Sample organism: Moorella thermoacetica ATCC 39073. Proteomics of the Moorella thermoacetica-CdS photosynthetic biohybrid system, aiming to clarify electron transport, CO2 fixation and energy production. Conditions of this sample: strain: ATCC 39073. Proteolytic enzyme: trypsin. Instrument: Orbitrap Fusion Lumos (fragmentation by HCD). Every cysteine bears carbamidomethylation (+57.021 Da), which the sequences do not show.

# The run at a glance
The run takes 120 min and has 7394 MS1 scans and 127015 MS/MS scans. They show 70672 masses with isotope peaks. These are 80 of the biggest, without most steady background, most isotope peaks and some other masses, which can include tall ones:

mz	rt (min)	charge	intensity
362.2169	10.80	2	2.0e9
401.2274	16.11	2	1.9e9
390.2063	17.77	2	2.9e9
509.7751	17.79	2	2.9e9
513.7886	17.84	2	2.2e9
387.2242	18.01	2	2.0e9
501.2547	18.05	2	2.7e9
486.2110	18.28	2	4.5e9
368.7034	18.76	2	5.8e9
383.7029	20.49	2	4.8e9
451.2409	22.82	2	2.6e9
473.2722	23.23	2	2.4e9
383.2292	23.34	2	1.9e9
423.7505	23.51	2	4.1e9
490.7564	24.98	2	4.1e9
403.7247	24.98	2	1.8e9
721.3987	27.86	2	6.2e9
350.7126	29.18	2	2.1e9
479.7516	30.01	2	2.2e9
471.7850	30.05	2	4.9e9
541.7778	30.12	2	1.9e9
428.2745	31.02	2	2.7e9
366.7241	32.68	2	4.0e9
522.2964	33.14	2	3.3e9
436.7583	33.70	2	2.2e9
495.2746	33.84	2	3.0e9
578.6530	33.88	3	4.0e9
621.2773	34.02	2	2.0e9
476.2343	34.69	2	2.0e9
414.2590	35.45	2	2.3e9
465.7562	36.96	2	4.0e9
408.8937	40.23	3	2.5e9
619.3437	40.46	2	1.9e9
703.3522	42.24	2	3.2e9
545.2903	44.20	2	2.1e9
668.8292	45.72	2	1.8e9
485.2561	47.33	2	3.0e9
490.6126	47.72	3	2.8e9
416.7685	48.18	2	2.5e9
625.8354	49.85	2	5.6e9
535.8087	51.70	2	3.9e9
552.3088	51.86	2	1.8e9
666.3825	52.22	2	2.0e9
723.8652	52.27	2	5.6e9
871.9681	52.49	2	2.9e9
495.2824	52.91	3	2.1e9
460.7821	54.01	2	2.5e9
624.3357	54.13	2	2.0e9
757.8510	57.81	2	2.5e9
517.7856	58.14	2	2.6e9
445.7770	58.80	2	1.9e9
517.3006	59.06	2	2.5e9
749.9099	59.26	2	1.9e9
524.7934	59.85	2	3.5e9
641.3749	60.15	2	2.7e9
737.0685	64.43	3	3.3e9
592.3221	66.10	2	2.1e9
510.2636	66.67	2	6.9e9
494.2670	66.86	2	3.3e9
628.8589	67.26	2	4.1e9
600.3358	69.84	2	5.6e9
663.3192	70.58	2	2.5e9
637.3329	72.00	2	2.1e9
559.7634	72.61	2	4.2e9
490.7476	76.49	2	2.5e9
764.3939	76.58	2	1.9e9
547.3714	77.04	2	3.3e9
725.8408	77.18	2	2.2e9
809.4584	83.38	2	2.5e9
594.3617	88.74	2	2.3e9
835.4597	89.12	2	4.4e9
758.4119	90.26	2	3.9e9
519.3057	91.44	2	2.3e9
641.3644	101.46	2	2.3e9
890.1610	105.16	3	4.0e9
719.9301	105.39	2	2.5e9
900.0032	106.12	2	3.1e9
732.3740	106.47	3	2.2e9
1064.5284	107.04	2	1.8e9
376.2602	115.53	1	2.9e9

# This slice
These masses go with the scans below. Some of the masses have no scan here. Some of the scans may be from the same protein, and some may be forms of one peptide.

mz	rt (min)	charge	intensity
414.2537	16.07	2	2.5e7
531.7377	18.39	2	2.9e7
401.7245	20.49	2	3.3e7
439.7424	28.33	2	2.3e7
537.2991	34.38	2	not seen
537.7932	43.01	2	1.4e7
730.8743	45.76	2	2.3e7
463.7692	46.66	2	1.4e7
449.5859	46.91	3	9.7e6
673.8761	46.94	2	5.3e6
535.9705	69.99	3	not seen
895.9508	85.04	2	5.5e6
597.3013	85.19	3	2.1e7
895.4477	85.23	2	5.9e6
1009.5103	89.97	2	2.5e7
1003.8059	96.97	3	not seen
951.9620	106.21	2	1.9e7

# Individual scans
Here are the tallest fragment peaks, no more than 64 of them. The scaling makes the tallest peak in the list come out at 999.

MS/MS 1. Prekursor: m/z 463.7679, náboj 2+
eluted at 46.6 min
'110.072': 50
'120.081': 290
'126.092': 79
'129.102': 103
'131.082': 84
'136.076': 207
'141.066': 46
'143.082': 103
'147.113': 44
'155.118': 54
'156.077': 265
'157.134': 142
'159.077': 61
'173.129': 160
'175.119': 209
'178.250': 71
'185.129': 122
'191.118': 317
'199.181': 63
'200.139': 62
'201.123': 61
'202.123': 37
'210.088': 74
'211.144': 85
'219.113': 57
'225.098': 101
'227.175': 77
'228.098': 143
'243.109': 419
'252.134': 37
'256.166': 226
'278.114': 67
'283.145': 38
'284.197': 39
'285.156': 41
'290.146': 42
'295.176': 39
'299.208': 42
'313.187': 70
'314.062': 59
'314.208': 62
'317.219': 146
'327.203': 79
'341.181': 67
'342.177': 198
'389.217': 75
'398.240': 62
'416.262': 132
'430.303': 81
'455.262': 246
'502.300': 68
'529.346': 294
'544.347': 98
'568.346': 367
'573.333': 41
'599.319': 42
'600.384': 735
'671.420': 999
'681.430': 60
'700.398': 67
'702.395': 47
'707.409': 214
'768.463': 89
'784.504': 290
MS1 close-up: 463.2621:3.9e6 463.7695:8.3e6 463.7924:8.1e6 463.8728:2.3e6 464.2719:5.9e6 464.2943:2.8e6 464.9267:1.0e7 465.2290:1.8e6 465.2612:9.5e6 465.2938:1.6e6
Annotation: 243.109 y2 | 568.346 y5 | 156.077 y1 | 455.262 y4 | 342.177 y3 | 228.098 b3-H2O | 225.098 y2-H2O | 768.463 y7 | 131.082 a2 | 341.181 b4-H2O | 314.208 internal-SIL | 159.077 b2 | 681.430 y6 | 110.072 imm. H | 141.066 b2-H2O
Top hit: GTSILLVSH (0.99)

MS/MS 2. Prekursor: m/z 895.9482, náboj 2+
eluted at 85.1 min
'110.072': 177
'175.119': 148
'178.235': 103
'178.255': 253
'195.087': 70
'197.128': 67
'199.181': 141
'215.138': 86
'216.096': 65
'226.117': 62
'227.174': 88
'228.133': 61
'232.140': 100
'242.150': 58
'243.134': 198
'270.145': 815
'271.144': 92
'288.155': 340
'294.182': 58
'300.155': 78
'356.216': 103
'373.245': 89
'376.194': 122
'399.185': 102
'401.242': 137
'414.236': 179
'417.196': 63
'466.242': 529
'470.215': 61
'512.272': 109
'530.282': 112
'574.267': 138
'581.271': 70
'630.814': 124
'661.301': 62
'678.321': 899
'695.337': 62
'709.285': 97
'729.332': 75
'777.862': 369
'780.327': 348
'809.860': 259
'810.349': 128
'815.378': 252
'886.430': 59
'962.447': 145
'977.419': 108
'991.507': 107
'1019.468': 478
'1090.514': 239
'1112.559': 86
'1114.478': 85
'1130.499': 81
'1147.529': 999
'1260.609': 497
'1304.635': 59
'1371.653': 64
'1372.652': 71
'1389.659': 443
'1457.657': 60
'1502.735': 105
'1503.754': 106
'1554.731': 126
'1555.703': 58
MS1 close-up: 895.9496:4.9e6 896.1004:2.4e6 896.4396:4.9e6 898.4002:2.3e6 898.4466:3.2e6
Annotation: 1147.529 y11 | 678.321 y6 | 270.145 b3-H2O | 466.242 y4 | 1260.609 y12 | 1019.468 y9 | 1389.659 y13 | 288.155 b3 | 815.378 y7 | 1090.514 y10 | 243.134 internal-IE | 110.072 imm. H | 175.119 y1 | 962.447 y8 | 199.181 internal-LI-CO | 574.267 y11++ | 401.242 b4 | 630.814 y12++ | 530.282 b5 | 512.272 b5-H2O | 1502.735 y14 | 356.216 internal-LIE | 232.140 y2 | 373.245 a4 | 227.174 internal-LI | 215.138 internal-IE-CO | 1112.559 b11 | 1130.499 y11-NH3 | 300.155 internal-ELG | 1372.652 y13-H2O isotope | 581.271 y5 | 1371.653 y13-H2O | 695.337 y13++ | 661.301 y6-NH3 | 886.430 precursor-H2O++ | 242.150 internal-LGA
Top hit: SSLIELGAGFHPDFSGR as its M+1 isotope (0.99)

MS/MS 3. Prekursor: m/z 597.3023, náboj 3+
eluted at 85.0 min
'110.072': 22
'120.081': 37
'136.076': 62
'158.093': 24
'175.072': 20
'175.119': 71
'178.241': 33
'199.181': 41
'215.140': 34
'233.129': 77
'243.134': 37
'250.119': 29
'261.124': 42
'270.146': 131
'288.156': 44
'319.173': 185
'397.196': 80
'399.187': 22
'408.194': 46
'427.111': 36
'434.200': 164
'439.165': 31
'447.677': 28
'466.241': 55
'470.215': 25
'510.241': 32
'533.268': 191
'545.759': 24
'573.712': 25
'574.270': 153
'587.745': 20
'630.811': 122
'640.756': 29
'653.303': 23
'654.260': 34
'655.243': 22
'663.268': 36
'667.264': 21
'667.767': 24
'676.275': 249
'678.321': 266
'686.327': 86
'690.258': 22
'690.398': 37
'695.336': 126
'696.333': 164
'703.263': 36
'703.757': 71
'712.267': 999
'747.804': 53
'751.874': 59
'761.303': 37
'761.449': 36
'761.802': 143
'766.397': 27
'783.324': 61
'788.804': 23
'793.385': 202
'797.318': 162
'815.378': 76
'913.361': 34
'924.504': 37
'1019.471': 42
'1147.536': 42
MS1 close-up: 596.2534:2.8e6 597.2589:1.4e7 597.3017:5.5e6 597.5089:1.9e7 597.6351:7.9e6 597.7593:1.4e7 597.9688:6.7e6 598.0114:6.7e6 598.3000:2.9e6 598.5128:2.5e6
Annotation: 678.321 y6 | 319.173 y3 | 574.270 y11++ | 270.146 b3-H2O | 695.336 y13++ | 630.811 y12++ | 686.327 y13-H2O++ | 815.378 y7 | 175.119 y1 | 751.874 y14++ | 466.241 y4 | 408.194 y7++ | 288.156 b3 | 1019.471 y9 | 1147.536 y11 | 120.081 imm. F | 510.241 y9++ | 545.759 y10++ | 158.093 y1-NH3 | 399.187 y7-H2O++ | 110.072 imm. H | 175.072 b2
Top hit: SSLIELGAGFHPDFSGR (0.99)

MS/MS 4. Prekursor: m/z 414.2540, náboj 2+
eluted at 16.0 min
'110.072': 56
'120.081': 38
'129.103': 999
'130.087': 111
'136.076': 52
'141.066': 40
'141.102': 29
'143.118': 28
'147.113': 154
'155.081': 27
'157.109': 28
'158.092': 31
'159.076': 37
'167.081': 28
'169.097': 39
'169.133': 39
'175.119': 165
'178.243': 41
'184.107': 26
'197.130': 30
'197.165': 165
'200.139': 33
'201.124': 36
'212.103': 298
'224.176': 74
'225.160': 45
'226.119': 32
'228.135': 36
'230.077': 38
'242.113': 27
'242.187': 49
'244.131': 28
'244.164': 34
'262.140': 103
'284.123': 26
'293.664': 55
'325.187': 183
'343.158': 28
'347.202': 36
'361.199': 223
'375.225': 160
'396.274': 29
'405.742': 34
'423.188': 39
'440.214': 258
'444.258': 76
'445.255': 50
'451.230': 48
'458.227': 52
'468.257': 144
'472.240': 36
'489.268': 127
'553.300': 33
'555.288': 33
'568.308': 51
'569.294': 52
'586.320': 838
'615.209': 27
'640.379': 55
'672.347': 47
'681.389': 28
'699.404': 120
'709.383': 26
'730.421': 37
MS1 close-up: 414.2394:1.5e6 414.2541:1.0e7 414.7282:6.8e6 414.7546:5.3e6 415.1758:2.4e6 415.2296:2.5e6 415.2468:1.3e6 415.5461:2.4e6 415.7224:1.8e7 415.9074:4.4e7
Annotation: 129.103 y1-H2O | 586.320 y5 | 440.214 internal-PNLD | 325.187 internal-LPN | 375.225 y3 | 147.113 y1 | 489.268 y4 | 699.404 y6 | 130.087 y1-NH3 | 262.140 y2 | 224.176 b2-H2O | 293.664 y5++ | 569.294 y5-NH3 | 568.308 y5-H2O | 242.187 b2 | 225.160 b2-NH3 | 472.240 y4-NH3 | 405.742 precursor-NH3++ | 244.131 y2-H2O | 681.389 b6
Top hit: KLPNLDK (0.99)

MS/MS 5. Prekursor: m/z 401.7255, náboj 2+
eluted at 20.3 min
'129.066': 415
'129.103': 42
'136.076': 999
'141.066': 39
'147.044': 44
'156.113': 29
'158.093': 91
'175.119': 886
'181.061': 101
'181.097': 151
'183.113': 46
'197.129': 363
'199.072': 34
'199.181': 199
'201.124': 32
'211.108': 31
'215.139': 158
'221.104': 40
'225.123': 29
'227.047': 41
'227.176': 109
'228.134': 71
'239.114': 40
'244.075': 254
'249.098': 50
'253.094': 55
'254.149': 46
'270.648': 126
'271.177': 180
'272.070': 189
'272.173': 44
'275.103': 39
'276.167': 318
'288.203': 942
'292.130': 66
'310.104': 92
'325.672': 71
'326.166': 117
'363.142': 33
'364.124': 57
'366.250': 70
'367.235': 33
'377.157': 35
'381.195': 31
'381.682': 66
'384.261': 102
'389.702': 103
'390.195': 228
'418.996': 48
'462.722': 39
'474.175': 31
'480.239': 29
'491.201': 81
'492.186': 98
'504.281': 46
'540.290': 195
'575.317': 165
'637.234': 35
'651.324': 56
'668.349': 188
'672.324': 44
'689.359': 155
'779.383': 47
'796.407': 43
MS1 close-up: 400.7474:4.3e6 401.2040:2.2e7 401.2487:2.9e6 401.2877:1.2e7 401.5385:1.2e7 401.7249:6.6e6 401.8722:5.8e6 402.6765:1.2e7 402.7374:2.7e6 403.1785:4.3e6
Annotation: 175.119 y1 | 276.167 y2 | 271.177 a3 | 575.317 y5 | 689.359 y6 | 158.093 y1-NH3 | 228.134 b2 | 504.281 y4 | 211.108 b2-NH3
Top hit: LNALDTR (0.80)

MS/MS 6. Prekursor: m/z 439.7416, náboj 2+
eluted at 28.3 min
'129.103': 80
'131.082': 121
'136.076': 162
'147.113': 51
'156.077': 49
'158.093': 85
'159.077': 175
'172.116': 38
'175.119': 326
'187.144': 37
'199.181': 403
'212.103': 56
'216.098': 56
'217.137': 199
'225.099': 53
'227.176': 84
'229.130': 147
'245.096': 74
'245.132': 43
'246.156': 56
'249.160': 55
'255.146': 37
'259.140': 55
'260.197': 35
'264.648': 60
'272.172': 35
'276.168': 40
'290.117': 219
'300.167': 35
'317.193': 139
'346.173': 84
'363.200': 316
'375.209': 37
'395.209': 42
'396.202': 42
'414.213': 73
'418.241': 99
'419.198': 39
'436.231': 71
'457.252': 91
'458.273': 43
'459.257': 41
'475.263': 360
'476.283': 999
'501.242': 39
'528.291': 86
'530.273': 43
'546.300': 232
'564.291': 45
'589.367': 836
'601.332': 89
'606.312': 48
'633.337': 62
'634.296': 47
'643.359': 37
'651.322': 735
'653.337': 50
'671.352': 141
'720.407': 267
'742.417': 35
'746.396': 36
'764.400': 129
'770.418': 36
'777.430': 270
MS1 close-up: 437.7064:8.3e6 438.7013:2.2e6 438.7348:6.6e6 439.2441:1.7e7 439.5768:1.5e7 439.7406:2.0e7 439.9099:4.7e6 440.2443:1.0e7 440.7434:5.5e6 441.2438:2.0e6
Annotation: none
Top hit: not identified
Seems to contain ions of: YLHSLGVAGTAAR [z=3] - 175.119 y1 | 246.156 y2 | 317.193 y3 | 414.213 b3 | 418.241 y4 | 475.263 y5 | 501.242 b4 | 546.300 y6 | 671.352 b6 | 770.418 b7

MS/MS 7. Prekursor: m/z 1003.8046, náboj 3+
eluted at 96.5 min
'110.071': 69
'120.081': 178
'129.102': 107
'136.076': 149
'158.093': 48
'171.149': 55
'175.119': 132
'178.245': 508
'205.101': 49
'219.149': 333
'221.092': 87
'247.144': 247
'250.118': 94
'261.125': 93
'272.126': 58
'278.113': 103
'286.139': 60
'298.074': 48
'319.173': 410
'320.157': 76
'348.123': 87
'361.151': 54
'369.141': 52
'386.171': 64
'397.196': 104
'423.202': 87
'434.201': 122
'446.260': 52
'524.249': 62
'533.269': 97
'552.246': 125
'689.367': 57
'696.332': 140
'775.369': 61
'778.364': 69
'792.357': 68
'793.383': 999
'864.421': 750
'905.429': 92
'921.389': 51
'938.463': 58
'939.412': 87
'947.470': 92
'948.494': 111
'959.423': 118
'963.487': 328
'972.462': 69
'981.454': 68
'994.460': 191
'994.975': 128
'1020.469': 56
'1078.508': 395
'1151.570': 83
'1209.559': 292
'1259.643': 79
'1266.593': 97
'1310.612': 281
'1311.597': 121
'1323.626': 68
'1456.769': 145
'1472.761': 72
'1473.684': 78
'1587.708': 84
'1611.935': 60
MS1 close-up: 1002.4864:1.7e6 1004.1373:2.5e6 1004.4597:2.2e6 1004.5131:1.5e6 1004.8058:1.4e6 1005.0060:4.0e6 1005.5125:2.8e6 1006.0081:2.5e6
Annotation: none
Top hit: not identified

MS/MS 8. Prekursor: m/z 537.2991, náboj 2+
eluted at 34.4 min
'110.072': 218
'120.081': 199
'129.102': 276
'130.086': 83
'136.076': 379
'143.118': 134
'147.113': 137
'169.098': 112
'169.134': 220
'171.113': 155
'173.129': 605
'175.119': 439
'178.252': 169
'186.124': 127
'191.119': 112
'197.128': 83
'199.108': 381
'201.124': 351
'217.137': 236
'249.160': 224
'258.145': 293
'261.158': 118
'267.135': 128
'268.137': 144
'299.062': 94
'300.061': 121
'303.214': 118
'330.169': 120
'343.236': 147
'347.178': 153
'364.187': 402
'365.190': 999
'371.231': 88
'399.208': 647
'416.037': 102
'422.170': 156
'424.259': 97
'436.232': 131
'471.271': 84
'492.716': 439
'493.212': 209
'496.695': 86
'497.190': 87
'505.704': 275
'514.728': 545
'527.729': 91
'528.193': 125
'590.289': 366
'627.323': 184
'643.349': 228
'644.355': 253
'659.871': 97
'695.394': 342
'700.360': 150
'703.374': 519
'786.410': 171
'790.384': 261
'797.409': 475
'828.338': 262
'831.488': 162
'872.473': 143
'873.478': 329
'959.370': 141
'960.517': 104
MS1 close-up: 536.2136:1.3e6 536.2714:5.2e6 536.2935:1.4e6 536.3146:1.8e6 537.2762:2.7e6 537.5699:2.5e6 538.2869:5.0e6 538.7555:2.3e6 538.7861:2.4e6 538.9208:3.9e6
Annotation: 173.129 a2 | 703.374 y8 | 590.289 y7 | 201.124 b2 | 873.478 y10 | 258.145 b3 | 129.102 y1-H2O | 343.236 a4 | 147.113 y1 | 267.135 y6++ | 186.124 y2-H2O | 371.231 b4 | 130.086 y1-NH3
Top hit: SLGIIGANGSGK (0.90)

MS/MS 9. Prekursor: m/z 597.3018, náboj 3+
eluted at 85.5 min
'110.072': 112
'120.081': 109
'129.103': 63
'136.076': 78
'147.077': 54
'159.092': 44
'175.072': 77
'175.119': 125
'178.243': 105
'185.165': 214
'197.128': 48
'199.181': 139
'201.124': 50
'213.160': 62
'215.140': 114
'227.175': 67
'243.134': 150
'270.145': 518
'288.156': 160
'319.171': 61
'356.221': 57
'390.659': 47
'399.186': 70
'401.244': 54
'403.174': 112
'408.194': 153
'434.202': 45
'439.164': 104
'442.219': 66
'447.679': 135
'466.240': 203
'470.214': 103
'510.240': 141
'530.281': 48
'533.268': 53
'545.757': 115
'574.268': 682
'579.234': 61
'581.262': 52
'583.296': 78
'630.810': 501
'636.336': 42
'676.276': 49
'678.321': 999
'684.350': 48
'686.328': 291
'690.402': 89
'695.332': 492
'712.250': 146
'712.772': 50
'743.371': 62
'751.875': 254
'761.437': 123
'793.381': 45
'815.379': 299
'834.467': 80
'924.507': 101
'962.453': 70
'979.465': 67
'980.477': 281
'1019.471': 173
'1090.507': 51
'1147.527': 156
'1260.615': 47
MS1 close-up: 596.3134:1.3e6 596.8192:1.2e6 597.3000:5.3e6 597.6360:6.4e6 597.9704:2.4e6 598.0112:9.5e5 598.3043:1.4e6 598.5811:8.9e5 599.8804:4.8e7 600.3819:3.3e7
The same precursor as scan 3. Recurring here: that scan's y9, y9++, y10++, y11, y11++, y12++, y13++ and y14++.
Annotation: 678.321 y6 | 574.268 y11++ | 270.145 b3-H2O | 630.810 y12++ | 695.332 y13++ | 815.379 y7 | 686.328 y13-H2O++ | 751.875 y14++ | 466.240 y4 | 1019.471 y9 | 288.156 b3 | 1147.527 y11 | 408.194 y7++ | 243.134 internal-IE | 510.240 y9++ | 199.181 internal-LI-CO | 175.119 y1 | 545.757 y10++ | 215.140 internal-IE-CO | 110.072 imm. H | 120.081 imm. F | 175.072 b2 | 962.453 y8 | 399.186 y7-H2O++ | 227.175 internal-LI | 319.171 y3 | 356.221 internal-LIE | 401.244 b4 | 147.077 a2 | 1090.507 y10 | 201.124 internal-SL | 530.281 b5 | 1260.615 y12
Top hit: SSLIELGAGFHPDFSGR (0.99)

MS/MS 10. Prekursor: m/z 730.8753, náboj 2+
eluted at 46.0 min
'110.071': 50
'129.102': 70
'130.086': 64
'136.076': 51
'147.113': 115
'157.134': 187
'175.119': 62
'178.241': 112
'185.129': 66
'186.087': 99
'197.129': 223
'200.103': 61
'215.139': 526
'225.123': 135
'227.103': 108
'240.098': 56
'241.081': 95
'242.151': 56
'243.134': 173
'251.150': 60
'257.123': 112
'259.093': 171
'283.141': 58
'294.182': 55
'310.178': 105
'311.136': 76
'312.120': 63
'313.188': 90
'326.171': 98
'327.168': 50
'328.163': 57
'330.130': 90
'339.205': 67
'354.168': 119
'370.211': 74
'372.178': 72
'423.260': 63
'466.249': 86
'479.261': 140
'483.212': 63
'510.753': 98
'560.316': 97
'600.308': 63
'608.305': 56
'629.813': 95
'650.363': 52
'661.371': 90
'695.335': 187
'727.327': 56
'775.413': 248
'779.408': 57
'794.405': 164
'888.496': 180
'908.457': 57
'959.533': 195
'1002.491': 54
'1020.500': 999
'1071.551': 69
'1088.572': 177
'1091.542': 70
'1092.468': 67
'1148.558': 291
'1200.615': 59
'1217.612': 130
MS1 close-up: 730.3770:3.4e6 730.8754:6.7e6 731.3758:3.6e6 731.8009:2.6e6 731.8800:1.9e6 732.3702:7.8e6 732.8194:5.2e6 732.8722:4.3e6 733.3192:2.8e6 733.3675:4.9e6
Annotation: 1020.500 y9 | 1148.558 y11 | 695.335 y6 | 157.134 a2 | 794.405 y7 | 479.261 y4 | 147.113 y1 | 257.123 internal-QGA | 326.171 internal-PEV | 510.753 y9++ | 629.813 y12-H2O++ | 313.188 b3 | 370.211 b4 | 129.102 y1-H2O | 1091.542 y10 | 185.129 b2 | 130.086 y1-NH3 | 608.305 y5 | 294.182 y2 | 1002.491 y9-H2O
Top hit: ALQGAPEVSEGQFK (0.99)

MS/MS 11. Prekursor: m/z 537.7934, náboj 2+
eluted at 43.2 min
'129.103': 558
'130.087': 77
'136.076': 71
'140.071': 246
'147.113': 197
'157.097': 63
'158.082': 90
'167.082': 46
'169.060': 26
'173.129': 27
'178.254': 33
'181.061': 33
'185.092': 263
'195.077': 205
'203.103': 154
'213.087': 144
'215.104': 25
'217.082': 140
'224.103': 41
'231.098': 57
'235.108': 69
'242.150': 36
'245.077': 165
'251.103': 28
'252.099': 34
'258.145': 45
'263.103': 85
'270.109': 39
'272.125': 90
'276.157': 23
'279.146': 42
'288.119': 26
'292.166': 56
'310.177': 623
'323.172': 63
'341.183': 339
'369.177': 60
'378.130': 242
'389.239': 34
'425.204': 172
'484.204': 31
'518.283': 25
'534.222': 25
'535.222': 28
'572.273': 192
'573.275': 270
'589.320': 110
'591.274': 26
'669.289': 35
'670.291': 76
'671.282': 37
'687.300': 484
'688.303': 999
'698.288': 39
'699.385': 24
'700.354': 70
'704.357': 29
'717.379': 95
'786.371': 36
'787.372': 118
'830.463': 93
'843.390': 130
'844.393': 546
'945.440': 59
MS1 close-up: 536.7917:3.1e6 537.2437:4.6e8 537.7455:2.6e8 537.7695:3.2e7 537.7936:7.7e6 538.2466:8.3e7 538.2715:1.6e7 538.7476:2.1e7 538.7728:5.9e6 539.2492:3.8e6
Annotation: 129.103 y1-H2O | 147.113 y1 | 130.087 y1-NH3 | 258.145 b3 | 704.357 y8 | 173.129 a2 | 591.274 y7
Top hit: SLGIIGAN(+0.98)GSGK (0.25)

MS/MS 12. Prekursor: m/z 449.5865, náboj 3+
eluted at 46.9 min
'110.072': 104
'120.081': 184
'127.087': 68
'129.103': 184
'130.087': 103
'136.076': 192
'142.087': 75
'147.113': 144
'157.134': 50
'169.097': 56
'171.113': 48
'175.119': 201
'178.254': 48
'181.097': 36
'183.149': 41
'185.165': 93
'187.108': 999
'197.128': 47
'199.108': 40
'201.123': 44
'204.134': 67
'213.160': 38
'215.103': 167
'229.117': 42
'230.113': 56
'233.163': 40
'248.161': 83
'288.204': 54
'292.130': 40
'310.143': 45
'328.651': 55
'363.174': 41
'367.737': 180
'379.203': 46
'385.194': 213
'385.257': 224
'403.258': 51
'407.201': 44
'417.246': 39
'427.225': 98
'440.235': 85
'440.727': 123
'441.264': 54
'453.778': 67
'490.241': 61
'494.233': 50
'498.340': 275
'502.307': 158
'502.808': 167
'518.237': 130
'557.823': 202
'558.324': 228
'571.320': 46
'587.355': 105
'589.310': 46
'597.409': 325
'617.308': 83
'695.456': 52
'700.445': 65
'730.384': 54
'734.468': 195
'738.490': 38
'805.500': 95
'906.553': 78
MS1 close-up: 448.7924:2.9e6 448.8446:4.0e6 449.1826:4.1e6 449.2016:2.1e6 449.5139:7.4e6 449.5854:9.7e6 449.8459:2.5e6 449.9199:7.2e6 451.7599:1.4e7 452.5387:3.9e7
Annotation: 187.108 a2 | 597.409 y5 | 498.340 y4 | 558.324 y10-H2O++ isotope | 385.257 y3 | 557.823 y10-H2O++ | 175.119 y1 | 734.468 y6 | 367.737 y6++ | 215.103 b2 | 502.808 y9++ isotope | 502.307 y9++ | 110.072 imm. H | 805.500 y7 | 185.165 internal-VL-CO | 906.553 y8 | 453.778 y8++ | 288.204 y2 | 403.258 y7++ | 171.113 internal-PT-CO | 407.201 internal-PTAH | 201.123 internal-VE-CO | 229.117 internal-VE | 199.108 internal-PT | 213.160 internal-VL | 181.097 internal-PT-H2O
Top hit: DVEPTAHVLPLR (0.99)

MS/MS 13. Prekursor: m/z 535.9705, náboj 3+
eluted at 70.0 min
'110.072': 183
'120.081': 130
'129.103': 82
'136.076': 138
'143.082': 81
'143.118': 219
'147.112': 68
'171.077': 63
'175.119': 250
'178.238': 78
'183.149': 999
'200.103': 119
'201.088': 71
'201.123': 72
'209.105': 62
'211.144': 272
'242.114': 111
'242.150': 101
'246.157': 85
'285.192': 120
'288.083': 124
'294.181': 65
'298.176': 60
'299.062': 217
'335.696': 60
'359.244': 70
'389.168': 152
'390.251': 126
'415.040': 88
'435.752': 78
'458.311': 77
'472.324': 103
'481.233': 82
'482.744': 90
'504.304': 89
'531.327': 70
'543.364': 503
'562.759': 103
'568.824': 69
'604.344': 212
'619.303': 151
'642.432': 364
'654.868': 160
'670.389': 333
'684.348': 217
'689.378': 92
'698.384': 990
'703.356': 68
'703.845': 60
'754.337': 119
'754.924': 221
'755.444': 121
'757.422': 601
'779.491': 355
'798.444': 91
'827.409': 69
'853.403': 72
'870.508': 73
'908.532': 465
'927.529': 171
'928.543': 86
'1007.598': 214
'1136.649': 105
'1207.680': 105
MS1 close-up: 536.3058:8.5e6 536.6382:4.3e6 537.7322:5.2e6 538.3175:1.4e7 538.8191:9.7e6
Annotation: 183.149 a2 | 543.364 y5 | 908.532 y8 | 642.432 y6 | 779.491 y7 | 211.144 b2 | 175.119 y1 | 754.924 y14++ | 1007.598 y9 | 604.344 y11++ | 110.072 imm. H | 654.868 y12++ | 389.168 internal-STAE | 390.251 y7++ | 1207.680 y11 | 1136.649 y10 | 472.324 y4 | 689.378 y13-H2O++ | 482.744 b9++ | 504.304 y9++ | 246.157 y2 | 201.123 internal-IS | 201.088 internal-AE | 359.244 y3 | 827.409 b8 | 568.824 y10++ | 298.176 b3
Top hit: PISTAEVEHVALLAR (0.99)

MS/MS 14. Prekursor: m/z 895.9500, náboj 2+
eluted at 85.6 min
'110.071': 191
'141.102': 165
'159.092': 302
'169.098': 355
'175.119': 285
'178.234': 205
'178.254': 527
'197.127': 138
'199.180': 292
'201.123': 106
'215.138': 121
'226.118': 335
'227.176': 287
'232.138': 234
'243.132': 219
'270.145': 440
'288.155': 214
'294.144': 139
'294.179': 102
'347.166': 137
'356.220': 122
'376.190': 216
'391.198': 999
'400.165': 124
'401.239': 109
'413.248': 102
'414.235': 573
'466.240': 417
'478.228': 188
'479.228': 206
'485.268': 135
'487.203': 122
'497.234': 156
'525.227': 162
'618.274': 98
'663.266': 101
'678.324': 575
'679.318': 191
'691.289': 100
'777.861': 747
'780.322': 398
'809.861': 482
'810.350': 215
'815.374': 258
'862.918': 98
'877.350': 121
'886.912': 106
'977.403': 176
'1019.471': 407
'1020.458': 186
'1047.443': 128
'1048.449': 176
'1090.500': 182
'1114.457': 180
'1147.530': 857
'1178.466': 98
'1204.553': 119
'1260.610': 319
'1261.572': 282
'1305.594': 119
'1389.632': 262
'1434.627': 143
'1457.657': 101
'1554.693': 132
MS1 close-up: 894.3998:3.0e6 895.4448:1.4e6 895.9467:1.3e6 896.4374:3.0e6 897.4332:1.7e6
Annotation: 1147.530 y11 | 678.324 y6 | 270.145 b3-H2O | 466.240 y4 | 1019.471 y9 | 1260.610 y12 | 175.119 y1 | 1389.632 y13 | 815.374 y7 | 232.138 y2 | 288.155 b3 | 110.071 imm. H | 1090.500 y10 | 356.220 internal-LIE | 401.239 b4
Top hit: SSLIELGAGFHPDFSGR as its M+1 isotope (0.99)

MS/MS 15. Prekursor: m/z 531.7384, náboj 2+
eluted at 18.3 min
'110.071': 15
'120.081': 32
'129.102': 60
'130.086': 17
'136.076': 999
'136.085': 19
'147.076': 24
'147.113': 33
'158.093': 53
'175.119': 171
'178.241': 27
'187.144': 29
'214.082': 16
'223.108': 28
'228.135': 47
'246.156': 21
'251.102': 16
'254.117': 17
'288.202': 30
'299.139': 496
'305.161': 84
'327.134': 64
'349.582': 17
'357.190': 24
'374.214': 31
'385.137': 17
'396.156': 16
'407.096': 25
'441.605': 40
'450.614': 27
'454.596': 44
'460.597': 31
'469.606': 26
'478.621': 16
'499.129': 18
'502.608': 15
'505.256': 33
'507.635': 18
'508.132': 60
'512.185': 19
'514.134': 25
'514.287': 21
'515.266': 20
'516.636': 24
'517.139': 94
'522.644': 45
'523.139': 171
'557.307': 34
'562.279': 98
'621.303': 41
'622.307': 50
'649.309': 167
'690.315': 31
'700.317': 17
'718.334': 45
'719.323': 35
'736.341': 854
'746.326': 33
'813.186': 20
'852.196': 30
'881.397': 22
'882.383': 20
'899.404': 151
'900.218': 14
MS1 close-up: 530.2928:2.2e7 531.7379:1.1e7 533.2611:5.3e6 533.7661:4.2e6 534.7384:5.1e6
Annotation: 136.076 imm. Y | 736.341 y7 | 299.139 a2 | 175.119 y1 | 649.309 y6 | 899.404 y8 | 562.279 y5 | 327.134 b2 | 158.093 y1-NH3 | 718.334 y7-H2O | 505.256 y4 | 374.214 y3 | 223.108 internal-YS-CO | 357.190 y3-NH3 | 881.397 y8-H2O | 246.156 y2 | 882.383 y8-NH3 | 251.102 internal-YS | 396.156 b3-H2O
Top hit: YYSSGMQAR (0.99)

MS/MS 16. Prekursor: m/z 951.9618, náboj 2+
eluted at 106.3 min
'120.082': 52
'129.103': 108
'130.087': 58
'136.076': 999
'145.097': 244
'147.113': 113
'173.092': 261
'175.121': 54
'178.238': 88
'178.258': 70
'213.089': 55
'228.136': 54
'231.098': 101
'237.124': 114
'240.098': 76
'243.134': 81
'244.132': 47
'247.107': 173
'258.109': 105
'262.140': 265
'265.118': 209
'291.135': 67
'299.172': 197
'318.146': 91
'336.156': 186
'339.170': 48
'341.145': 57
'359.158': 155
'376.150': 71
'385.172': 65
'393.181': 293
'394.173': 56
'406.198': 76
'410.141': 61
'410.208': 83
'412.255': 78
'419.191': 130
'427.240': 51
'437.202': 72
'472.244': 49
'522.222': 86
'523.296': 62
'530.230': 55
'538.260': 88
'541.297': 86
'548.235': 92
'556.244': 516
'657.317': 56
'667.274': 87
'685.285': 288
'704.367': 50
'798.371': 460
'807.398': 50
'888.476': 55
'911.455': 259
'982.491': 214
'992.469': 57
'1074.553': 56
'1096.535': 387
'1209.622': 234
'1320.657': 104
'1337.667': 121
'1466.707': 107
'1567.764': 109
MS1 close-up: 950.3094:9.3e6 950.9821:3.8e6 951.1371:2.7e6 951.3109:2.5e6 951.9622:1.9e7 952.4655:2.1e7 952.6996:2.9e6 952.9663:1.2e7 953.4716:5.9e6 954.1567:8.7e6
Annotation: 136.076 imm. Y | 556.244 y4 | 798.371 y6 | 1096.535 y9 | 393.181 y3 | 685.285 y5 | 262.140 y2 | 173.092 b2 | 911.455 y7 | 145.097 a2 | 1209.622 y10 | 982.491 y8 | 265.118 internal-YT | 299.172 internal-LNA | 336.156 b3 | 247.107 internal-YT-H2O | 359.158 internal-TEQ | 419.191 b4-H2O | 1337.667 y11 | 237.124 internal-YT-CO | 147.113 y1 | 1567.764 y13 | 129.103 y1-H2O | 1466.707 y12 | 258.109 internal-EQ | 1320.657 y11-NH3 | 231.098 internal-TE | 548.235 b5-H2O | 318.146 b3-H2O | 667.274 y5-H2O | 522.222 internal-YTEQ | 243.134 internal-LE | 412.255 internal-LNAI | 240.098 internal-EQ-H2O | 406.198 internal-LEY | 437.202 b4 | 376.150 y3-NH3 | 410.141 internal-YMD | 130.087 y1-NH3 | 992.469 b9 | 341.145 internal-TEQ-H2O | 213.089 internal-TE-H2O | 228.136 internal-LN | 472.244 internal-TEQL | 244.132 y2-H2O
Top hit: TAYTEQLNAILEYMDK (0.99)

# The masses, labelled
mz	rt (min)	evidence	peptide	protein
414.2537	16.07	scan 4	KLPNLDK	tagH
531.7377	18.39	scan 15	YYSSGMQAR	tagH
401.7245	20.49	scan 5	LNALDTR (uncertain)	gatC, if the peptide is right
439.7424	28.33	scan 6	unlabelled	-
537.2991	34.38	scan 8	SLGIIGANGSGK	tagH
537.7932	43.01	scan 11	SLGIIGAN(+0.98)GSGK (only a guess)	tagH, if the peptide is right
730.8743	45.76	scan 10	ALQGAPEVSEGQFK	gatC
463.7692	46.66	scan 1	GTSILLVSH	tagH
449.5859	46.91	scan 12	DVEPTAHVLPLR	gatC
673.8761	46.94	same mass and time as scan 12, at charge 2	DVEPTAHVLPLR	gatC
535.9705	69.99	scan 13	PISTAEVEHVALLAR	gatC
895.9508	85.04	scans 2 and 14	SSLIELGAGFHPDFSGR as its M+1 isotope	tagH
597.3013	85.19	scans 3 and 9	SSLIELGAGFHPDFSGR	tagH
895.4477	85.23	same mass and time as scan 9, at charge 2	SSLIELGAGFHPDFSGR	tagH
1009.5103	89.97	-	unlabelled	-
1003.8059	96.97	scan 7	unlabelled	-
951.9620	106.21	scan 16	TAYTEQLNAILEYMDK	gatC

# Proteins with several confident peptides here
- Scans 1, 2, 3, 4, 8, 9, 14 and 15: 5 peptides of Teichoic acids export ATP-binding protein TagH (tagH, A0A1J5JMI5, Neomoorella thermoacetica). These scans cover residues 33-39, 56-67, 92-108, 148-156 and 198-206 of its 256 residues. Scan 11 may belong here too.
- Scans 10, 12, 13 and 16: 4 peptides of Aspartyl/glutamyl-tRNA(Asn/Gln) amidotransferase subunit C (gatC, Q2RGY3). These scans cover residues 2-16, 25-40, 48-59 and 76-89 of its 94 residues. Scan 5 may belong here too.